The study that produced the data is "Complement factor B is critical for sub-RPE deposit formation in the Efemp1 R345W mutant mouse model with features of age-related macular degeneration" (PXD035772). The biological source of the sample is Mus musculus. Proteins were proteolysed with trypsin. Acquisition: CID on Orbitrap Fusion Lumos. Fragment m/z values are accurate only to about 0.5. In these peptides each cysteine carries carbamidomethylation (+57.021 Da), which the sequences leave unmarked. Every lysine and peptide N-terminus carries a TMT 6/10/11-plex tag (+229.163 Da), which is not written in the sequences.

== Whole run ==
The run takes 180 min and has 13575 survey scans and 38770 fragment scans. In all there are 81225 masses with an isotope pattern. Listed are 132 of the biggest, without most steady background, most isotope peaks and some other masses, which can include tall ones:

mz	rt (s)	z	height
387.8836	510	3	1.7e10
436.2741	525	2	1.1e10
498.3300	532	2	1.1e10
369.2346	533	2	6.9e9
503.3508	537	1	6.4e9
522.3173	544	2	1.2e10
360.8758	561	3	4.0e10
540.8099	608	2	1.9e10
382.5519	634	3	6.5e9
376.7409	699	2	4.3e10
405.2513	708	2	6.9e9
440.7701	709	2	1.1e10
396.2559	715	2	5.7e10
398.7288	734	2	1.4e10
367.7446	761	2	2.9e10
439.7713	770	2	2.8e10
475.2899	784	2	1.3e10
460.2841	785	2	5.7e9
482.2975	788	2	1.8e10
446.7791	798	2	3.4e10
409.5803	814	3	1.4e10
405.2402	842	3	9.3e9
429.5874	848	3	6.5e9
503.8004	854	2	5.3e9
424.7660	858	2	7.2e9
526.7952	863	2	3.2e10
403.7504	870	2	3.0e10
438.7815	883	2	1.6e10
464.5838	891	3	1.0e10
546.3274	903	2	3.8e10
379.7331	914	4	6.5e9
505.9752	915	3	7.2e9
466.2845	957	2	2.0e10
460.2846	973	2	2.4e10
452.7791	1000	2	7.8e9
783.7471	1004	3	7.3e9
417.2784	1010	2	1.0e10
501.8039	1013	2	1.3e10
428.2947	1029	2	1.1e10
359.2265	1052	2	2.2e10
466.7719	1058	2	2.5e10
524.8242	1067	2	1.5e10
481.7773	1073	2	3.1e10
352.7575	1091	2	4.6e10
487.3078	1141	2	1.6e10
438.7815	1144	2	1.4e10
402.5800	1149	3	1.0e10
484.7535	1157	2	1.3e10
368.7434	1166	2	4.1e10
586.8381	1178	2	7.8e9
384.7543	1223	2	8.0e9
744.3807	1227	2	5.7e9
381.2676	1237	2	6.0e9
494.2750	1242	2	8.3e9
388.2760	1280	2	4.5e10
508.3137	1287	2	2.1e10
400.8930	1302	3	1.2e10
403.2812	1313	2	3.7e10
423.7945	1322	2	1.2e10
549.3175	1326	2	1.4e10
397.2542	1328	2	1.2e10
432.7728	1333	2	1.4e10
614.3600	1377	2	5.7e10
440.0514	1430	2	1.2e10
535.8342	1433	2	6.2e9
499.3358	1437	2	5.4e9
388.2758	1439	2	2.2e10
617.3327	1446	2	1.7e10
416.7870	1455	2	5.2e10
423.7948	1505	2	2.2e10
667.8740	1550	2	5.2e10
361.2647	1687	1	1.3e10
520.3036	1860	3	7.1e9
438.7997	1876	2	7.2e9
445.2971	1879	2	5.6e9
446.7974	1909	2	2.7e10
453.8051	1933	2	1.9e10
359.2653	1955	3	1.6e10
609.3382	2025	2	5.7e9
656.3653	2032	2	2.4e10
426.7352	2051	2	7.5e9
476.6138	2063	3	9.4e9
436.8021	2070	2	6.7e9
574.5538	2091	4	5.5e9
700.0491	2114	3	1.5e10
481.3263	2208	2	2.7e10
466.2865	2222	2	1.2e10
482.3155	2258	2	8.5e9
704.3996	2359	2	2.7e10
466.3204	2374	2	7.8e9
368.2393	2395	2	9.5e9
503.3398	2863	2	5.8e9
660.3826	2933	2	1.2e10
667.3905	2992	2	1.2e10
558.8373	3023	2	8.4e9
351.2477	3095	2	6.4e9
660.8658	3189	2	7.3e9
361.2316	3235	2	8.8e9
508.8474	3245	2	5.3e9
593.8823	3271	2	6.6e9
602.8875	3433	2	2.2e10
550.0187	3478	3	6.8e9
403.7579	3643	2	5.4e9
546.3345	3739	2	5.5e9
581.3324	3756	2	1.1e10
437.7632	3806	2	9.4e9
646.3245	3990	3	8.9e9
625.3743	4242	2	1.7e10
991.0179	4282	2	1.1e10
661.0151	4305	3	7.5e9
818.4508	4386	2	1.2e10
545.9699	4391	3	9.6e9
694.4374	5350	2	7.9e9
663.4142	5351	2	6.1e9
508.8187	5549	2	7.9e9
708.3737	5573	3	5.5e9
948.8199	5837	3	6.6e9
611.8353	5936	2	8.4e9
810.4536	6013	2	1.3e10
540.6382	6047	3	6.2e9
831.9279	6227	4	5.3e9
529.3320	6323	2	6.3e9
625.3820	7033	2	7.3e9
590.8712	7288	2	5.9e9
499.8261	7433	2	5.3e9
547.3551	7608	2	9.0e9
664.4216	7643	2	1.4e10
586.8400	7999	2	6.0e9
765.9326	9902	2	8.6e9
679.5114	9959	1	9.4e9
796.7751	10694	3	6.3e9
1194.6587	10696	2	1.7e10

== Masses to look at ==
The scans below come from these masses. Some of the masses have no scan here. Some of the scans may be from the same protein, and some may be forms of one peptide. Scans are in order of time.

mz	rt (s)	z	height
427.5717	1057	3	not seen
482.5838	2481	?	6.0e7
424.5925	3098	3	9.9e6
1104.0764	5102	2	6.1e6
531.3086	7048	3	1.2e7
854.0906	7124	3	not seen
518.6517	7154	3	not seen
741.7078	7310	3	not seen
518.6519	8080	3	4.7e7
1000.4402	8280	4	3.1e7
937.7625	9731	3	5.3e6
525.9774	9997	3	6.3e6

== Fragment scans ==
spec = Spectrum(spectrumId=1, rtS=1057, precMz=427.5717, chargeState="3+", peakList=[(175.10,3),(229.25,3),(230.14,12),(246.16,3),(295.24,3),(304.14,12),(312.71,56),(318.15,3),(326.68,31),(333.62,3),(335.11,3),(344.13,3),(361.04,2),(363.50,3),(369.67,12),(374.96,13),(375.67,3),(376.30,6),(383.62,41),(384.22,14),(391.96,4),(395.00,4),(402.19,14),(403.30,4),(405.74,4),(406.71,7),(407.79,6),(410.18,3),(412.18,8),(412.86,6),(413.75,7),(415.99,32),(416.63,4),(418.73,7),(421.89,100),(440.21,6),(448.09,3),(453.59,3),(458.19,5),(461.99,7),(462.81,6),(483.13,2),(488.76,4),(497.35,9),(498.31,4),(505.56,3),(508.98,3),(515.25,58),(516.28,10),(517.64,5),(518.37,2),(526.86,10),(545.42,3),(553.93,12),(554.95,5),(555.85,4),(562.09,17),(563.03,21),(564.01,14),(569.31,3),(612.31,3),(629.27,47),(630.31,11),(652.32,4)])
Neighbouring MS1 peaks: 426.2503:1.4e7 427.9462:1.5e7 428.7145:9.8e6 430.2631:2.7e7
Marked peaks: 175.10 is y(1) | 402.19 is y(3) | 629.27 is y(5) | 344.13 is b(1) | 458.19 is b(2) | 652.32 is b(4) | 326.68 is b(4)²⁺ | 553.93 is b(8)²⁺ | 383.62 is b(5)²⁺ or y(6)²⁺ | 497.35 is b(7)²⁺ or b(3)-H2O | 515.25 is y(4) or b(3) | 421.89 is precursor-H2O³⁺ | 403.30 is y(3)+i | 630.31 is y(5)+i
Peptide call: NNGHNLNLR (prob. 99%)
From: Protein-glutamine gamma-glutamyltransferase K (Tgm1, Q9JLF6)

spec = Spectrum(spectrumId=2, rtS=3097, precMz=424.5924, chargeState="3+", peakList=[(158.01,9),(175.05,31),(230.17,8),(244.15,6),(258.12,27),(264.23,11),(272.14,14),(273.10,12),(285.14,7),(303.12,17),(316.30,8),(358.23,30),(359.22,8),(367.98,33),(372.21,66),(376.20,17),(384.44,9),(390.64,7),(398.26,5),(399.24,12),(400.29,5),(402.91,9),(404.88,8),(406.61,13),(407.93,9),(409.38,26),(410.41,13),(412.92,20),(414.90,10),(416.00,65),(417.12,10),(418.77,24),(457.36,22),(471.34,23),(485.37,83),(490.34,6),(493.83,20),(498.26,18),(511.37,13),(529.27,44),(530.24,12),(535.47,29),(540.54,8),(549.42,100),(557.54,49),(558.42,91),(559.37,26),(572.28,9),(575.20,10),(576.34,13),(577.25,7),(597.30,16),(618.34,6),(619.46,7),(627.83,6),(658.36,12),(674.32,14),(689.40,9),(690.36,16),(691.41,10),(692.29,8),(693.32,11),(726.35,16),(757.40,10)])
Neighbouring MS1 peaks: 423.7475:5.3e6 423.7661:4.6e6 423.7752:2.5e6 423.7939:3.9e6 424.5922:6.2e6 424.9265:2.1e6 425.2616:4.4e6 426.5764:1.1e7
Marked peaks: 175.05 is y(1) | 303.12 is y(2) | 416.00 is y(3) | 529.27 is y(4) | 658.36 is y(5) | 757.40 is y(6) | 457.36 is y(7)²⁺ | 258.12 is b(2)²⁺ | 372.21 is b(4)²⁺ | 485.37 is b(6)²⁺ | 549.42 is b(7)²⁺ | 158.01 is y(1)-NH3 | 285.14 is y(2)-H2O | 398.26 is y(3)-H2O | 498.26 is b(2)-NH3 | 597.30 is b(3)-NH3 | 418.77 is precursor-H2O³⁺ | 417.12 is y(3)+i | 530.24 is y(4)+i
Peptide call: ERVELLQR (prob. 99%)
From: Nesprin-1 (Syne1, Q6ZWR6)

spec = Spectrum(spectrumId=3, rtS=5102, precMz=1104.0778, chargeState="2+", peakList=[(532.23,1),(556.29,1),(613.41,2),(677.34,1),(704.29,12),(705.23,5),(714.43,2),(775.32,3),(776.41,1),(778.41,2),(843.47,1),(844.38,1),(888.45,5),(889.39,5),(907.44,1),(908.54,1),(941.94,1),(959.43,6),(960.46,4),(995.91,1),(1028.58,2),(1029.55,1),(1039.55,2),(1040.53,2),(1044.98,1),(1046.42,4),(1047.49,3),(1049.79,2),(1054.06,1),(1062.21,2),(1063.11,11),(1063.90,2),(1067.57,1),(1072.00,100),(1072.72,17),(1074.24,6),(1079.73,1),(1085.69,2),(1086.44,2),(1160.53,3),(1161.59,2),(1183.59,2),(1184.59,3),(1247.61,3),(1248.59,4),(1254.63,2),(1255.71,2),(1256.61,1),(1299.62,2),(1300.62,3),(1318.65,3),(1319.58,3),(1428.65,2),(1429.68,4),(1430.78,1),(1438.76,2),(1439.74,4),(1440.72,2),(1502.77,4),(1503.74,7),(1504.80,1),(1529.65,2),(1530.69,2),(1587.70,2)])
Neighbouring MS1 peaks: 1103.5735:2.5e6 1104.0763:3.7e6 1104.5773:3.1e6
Marked peaks: 677.34 is y(4) | 778.41 is y(5) | 907.44 is y(6) | 1160.53 is y(9) | 1247.61 is y(10) | 1318.65 is y(11) | 1502.77 is y(13) | 704.29 is b(5) | 775.32 is b(6) | 888.45 is b(7) | 959.43 is b(8) | 1046.42 is b(9) | 1299.62 is b(12) | 1428.65 is b(13) | 1300.62 is y(11)-H2O | 1183.59 is b(11)-NH3 | 705.23 is b(5)+i | 776.41 is b(6)+i | 960.46 is b(8)+i | 1047.49 is b(9)+i | 1161.59 is y(9)+i
Peptide call: SSQGDALASGPVETGPM[Oxidation]K as its M+1 isotope (prob. 70%); alternatively SSQGDALASGPVETGP[Oxidation]MK as its M+1 isotope (prob. 30%)
Too few site-determining ions to place the modification firmly.
From: Serine/threonine-protein kinase mTOR (Mtor, Q9JLN9)

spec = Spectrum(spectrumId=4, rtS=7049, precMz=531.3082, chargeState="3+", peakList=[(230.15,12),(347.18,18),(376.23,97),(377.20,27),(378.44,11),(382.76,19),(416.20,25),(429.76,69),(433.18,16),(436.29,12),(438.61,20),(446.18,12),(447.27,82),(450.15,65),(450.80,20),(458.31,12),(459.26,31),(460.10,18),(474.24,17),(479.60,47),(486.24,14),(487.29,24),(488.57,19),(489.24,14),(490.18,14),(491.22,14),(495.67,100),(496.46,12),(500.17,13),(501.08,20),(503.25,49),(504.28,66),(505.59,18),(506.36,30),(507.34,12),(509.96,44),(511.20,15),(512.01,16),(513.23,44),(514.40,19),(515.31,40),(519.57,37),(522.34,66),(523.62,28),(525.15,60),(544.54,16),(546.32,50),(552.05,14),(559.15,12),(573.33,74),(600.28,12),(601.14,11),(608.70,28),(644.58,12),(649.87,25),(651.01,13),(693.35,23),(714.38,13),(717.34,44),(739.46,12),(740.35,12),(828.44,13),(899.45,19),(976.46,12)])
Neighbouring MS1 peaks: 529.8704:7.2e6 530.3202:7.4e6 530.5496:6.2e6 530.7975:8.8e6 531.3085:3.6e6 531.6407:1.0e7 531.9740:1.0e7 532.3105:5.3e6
Marked peaks: 376.23 is y(1) | 447.27 is y(2) | 546.32 is y(3) | 693.35 is y(4) | 347.18 is y(4)²⁺ | 382.76 is y(5)²⁺ | 714.38 is b(4) | 828.44 is b(5) | 899.45 is b(6) | 450.15 is b(6)²⁺ | 573.33 is a(3) or b(8)²⁺ | 377.20 is y(1)+i
Peptide call: EELLNAM[Oxidation]VAK (prob. 99%)
From: Coronin-7 (Coro7, Q9D2V7)

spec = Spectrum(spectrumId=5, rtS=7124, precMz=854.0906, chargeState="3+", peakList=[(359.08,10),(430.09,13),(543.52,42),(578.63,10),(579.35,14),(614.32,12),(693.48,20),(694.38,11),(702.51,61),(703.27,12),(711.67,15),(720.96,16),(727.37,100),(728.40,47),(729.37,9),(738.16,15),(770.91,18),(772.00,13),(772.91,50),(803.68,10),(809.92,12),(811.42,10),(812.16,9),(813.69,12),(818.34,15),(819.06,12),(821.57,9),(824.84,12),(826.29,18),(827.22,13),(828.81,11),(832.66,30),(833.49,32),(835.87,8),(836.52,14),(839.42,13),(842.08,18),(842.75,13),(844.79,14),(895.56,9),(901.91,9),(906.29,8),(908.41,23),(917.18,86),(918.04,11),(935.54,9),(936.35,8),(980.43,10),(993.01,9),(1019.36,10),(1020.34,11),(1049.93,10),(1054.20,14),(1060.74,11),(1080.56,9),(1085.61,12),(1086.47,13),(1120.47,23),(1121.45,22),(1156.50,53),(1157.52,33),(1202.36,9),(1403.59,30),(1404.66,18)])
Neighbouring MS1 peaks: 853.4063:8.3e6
Marked peaks: 1019.36 is y(9) | 1120.47 is y(10) | 1403.59 is y(13) | 702.51 is y(13)²⁺ | 738.16 is y(14)²⁺ | 811.42 is y(15)²⁺ | 917.18 is y(17)²⁺ | 1086.47 is y(20)²⁺ | 614.32 is b(4) | 727.37 is b(5) | 1085.61 is b(8) | 543.52 is b(8)²⁺ | 1156.50 is b(9) | 770.91 is b(13)²⁺ | 935.54 is b(16)²⁺ | 993.01 is b(17)²⁺ | 1049.93 is b(18)²⁺ | 819.06 is b(14)-H2O²⁺ | 728.40 is b(5)+i | 1404.66 is y(13)+i
Peptide call: TGPEIPNM[Oxidation]APSVTNNTDLTDAR as its M+1 isotope (prob. 70%); alternatively TGPEIP[Oxidation]NMAPSVTNNTDLTDAR as its M+1 isotope (prob. 15%)
Too few site-determining ions to place the modification firmly.
From: Golgin subfamily A member 1 (Golga1, Q9CW79)

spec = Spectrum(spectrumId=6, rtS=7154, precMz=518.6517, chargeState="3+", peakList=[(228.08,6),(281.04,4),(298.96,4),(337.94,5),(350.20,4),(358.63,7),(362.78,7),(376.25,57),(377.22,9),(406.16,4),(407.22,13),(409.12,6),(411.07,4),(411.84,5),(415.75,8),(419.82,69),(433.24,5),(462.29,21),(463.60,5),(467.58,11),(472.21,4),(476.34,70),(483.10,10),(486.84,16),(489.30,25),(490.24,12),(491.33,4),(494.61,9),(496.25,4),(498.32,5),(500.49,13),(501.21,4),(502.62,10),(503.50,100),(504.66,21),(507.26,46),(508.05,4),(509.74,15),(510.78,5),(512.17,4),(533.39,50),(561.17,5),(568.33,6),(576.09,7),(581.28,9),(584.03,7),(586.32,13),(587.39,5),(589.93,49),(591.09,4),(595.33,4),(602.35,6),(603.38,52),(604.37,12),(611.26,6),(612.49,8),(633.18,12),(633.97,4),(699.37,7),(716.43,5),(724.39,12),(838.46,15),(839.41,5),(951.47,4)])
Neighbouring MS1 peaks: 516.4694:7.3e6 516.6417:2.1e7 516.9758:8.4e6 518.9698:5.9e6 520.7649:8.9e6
Marked peaks: 376.25 is y(1) | 489.30 is y(2) | 603.38 is y(3) | 716.43 is y(4) | 358.63 is y(4)²⁺ | 415.75 is y(5)²⁺ | 512.17 is b(2) | 611.26 is b(3) | 724.39 is b(4) | 362.78 is b(4)²⁺ | 838.46 is b(5) | 419.82 is b(5)²⁺ | 951.47 is b(6) | 476.34 is b(6)²⁺ | 533.39 is b(7)²⁺ | 589.93 is b(8)²⁺ | 581.28 is b(8)-NH3²⁺ or b(8)-H2O²⁺ | 586.32 is y(8)²⁺ or y(3)-NH3 | 377.22 is y(1)+i | 604.37 is y(3)+i | 839.41 is b(5)+i
Peptide call: H[Oxidation]EVININLK (prob. 55%); alternatively anything else (prob. 45%)
From: Glutathione S-transferase omega-1 (Gsto1, O09131) (or a close relative), if the peptide is right

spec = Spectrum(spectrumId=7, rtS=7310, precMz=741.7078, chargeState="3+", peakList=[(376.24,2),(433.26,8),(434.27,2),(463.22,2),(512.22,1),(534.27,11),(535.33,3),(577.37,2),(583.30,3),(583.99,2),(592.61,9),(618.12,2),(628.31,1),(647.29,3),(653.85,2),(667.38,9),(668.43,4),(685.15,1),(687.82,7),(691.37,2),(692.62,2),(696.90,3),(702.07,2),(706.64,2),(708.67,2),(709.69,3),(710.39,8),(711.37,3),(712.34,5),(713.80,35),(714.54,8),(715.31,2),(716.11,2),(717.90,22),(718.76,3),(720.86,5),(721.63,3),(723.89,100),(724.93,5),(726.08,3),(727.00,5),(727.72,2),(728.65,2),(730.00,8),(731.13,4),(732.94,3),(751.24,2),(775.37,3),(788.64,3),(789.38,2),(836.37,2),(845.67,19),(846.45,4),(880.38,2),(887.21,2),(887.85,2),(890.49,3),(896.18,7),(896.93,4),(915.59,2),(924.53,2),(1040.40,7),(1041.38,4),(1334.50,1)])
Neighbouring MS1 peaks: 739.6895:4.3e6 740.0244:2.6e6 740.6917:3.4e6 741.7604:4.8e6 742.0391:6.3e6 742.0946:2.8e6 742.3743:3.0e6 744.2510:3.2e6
Marked peaks: 376.24 is y(1) | 433.26 is y(2) | 534.27 is y(3) | 647.29 is y(4) | 775.37 is y(5) | 592.61 is y(9)²⁺ | 691.37 is b(4) | 1040.40 is b(7) | 667.38 is b(10)²⁺ | 845.67 is b(13)²⁺ | 434.27 is y(2)+i | 535.33 is y(3)+i | 1041.38 is b(7)+i
Peptide call: VDSCSM[Oxidation]DPPVDQLTGK (prob. 90%)
From: Hephaestin (Heph, Q9Z0Z4)

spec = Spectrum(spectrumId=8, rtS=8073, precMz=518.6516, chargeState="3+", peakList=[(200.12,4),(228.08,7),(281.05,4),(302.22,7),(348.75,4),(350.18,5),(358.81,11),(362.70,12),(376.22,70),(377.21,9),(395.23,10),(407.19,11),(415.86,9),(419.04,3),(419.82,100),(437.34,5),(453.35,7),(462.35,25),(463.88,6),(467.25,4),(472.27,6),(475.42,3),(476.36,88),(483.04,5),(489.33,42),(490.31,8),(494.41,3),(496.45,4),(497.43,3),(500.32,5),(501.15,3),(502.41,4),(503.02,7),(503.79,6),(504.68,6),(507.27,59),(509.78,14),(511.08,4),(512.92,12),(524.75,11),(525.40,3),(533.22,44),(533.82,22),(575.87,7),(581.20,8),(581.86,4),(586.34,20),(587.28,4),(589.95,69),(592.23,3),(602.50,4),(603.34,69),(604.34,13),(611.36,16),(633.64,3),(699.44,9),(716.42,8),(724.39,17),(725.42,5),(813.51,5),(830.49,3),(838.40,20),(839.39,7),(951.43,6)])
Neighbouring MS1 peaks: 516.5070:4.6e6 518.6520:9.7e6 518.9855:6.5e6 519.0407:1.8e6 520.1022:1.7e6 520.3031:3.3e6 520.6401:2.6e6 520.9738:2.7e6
Marked peaks: 376.22 is y(1) | 489.33 is y(2) | 603.34 is y(3) | 302.22 is y(3)²⁺ | 716.42 is y(4) | 358.81 is y(4)²⁺ | 830.49 is y(5) | 415.86 is y(5)²⁺ | 611.36 is b(3) | 724.39 is b(4) | 362.70 is b(4)²⁺ | 838.40 is b(5) | 419.82 is b(5)²⁺ | 951.43 is b(6) | 476.36 is b(6)²⁺ | 533.22 is b(7)²⁺ | 589.95 is b(8)²⁺ | 699.44 is y(4)-NH3 | 813.51 is y(5)-NH3 | 524.75 is b(7)-NH3²⁺ or b(7)-H2O²⁺ | 586.34 is y(8)²⁺ or y(3)-NH3 | 377.21 is y(1)+i | 490.31 is y(2)+i | 604.34 is y(3)+i | 725.42 is b(4)+i | 839.39 is b(5)+i
Peptide call: H[Oxidation]EVININLK (prob. 50%); alternatively anything else (prob. 50%)
From: Glutathione S-transferase omega-1 (Gsto1, O09131) (or a close relative), if the peptide is right

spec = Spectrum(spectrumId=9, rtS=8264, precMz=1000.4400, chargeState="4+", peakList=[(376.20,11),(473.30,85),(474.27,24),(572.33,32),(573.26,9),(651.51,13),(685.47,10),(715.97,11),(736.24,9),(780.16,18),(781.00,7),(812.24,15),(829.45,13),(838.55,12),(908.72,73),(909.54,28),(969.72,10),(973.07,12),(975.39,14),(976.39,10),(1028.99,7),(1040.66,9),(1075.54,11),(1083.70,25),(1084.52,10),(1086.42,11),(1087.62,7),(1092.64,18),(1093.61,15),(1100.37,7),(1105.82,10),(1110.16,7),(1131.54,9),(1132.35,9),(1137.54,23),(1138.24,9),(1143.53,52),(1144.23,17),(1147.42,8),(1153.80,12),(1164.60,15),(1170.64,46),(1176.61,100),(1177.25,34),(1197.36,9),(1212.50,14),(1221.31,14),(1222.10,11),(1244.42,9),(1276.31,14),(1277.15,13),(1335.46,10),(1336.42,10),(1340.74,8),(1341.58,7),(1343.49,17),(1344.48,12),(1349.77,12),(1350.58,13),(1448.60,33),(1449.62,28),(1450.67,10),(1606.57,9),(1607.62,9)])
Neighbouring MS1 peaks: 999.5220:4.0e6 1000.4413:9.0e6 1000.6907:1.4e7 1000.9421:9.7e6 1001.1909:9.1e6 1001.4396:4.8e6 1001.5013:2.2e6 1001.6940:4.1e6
Marked peaks: 376.20 is y(1) | 473.30 is y(2) | 572.33 is y(3) | 685.47 is y(4) | 651.51 is y(11)²⁺ | 780.16 is y(13)²⁺ | 908.72 is y(15)²⁺ | 1110.16 is y(18)²⁺ | 1153.80 is y(19)²⁺ | 1197.36 is y(20)²⁺ | 1276.31 is y(22)²⁺ | 812.24 is b(5) | 975.39 is b(6) | 1147.42 is b(8) | 1335.46 is b(10) | 1448.60 is b(11) | 1606.57 is b(13) | 1092.64 is b(18)²⁺ | 1221.31 is b(20)²⁺ | 1349.77 is b(22)²⁺ | 1340.74 is b(22)-H2O²⁺ | 474.27 is y(2)+i | 573.26 is y(3)+i | 976.39 is b(6)+i | 1336.42 is b(10)+i | 1449.62 is b(11)+i | 1607.62 is b(13)+i
Peptide call: CSDGYYGDSTLGTSSDCQPCPCPGGSSCAIVPK (prob. 90%)
From: Laminin subunit gamma-1 (Lamc1, P02468)

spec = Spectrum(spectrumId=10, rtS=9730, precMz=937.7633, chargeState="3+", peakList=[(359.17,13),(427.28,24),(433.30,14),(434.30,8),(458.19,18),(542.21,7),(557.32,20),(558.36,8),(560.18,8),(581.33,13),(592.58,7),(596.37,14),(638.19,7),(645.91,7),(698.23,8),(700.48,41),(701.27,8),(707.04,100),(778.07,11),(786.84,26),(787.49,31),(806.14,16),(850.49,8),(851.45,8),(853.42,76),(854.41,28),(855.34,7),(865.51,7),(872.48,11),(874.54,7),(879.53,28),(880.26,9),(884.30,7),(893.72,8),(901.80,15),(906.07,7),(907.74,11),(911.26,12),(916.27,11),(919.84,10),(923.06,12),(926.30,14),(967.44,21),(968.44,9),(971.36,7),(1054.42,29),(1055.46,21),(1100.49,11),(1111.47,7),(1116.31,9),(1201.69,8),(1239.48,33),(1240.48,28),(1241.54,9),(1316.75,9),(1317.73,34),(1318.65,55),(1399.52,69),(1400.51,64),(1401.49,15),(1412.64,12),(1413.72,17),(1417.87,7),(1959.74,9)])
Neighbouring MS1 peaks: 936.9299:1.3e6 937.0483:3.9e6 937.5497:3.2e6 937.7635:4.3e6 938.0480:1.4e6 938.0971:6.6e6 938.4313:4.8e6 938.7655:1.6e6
Marked peaks: 433.30 is y(2) | 596.37 is y(3) | 853.42 is y(5) | 427.28 is y(5)²⁺ | 967.44 is y(6) | 1054.42 is y(7) | 1201.69 is y(8) | 1412.64 is y(11) | 707.04 is y(11)²⁺ | 786.84 is y(12)²⁺ | 901.80 is y(14)²⁺ | 1116.31 is y(18)²⁺ | 581.33 is b(3) | 638.19 is b(4) | 850.49 is b(6) | 1111.47 is b(8) | 1239.48 is b(9) | 1399.52 is b(10) | 700.48 is b(10)²⁺ | 806.14 is b(13)²⁺ | 879.53 is b(14)²⁺ | 923.06 is b(15)²⁺ | 359.17 is y(1)-NH3 | 698.23 is y(11)-NH3²⁺ or y(11)-H2O²⁺ | 854.41 is y(5)+i | 968.44 is y(6)+i | 1055.46 is y(7)+i | 1240.48 is b(9)+i | 1400.51 is b(10)+i
Peptide call: GFFGPDCTQCPGGFSNPCYGK (prob. 99%)
From: Stabilin-1 (Stab1, Q8R4Y4)

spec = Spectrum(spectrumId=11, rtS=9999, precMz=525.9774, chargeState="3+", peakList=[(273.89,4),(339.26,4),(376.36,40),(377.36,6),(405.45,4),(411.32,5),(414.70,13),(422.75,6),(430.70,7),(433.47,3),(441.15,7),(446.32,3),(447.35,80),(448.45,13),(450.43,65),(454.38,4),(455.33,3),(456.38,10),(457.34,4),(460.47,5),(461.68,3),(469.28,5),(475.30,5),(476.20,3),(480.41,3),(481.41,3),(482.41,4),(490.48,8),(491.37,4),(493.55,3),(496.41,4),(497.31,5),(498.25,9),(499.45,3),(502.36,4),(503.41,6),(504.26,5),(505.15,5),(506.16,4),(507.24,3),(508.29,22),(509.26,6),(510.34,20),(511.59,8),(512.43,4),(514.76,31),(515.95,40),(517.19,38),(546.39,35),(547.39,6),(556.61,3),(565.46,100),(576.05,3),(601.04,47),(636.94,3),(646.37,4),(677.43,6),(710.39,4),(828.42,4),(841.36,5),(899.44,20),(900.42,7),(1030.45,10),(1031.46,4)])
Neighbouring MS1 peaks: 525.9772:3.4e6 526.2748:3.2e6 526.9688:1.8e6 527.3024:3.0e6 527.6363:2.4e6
Against scan 4, the neutral mass is about 15.99 Da lighter. The peaks in common include scan 4's b(5), b(6), b(6)²⁺, y(1), y(2) and y(3). Moved by the same mass: scan 4's y(4) to 677.43.
Marked peaks: 376.36 is y(1) | 447.35 is y(2) | 546.39 is y(3) | 677.43 is y(4) | 828.42 is b(5) | 414.70 is b(5)²⁺ | 899.44 is b(6) | 450.43 is b(6)²⁺ | 1030.45 is b(7) | 515.95 is b(7)²⁺ | 565.46 is b(8)²⁺ | 601.04 is b(9)²⁺ | 377.36 is y(1)+i | 448.45 is y(2)+i | 547.39 is y(3)+i | 900.42 is b(6)+i | 1031.46 is b(7)+i
Peptide call: EELLNAMVAK (prob. 99%)
From: Coronin-7 (Coro7, Q9D2V7)

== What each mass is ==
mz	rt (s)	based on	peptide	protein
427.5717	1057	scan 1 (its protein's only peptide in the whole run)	NNGHNLNLR	Tgm1 (rests on one peptide)
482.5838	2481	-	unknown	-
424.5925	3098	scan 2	ERVELLQR	Syne1
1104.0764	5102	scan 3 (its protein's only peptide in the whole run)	SSQGDALASGPVETGPM[Oxidation]K as its M+1 isotope (site uncertain)	Mtor (rests on one peptide)
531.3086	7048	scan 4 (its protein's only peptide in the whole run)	EELLNAM[Oxidation]VAK	Coro7 (rests on one peptide)
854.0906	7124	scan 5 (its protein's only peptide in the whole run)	TGPEIPNM[Oxidation]APSVTNNTDLTDAR as its M+1 isotope (site uncertain)	Golga1 (rests on one peptide)
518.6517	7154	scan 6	H[Oxidation]EVININLK (uncertain)	Gsto1 (or a close relative), if the peptide is right
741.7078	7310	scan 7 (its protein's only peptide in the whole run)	VDSCSM[Oxidation]DPPVDQLTGK	Heph (rests on one peptide)
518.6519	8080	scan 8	H[Oxidation]EVININLK (uncertain)	Gsto1 (or a close relative), if the peptide is right
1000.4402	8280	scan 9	CSDGYYGDSTLGTSSDCQPCPCPGGSSCAIVPK	Lamc1
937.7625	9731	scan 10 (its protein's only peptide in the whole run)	GFFGPDCTQCPGGFSNPCYGK	Stab1 (rests on one peptide)
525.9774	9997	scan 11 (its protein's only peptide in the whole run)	EELLNAMVAK	Coro7 (rests on one peptide)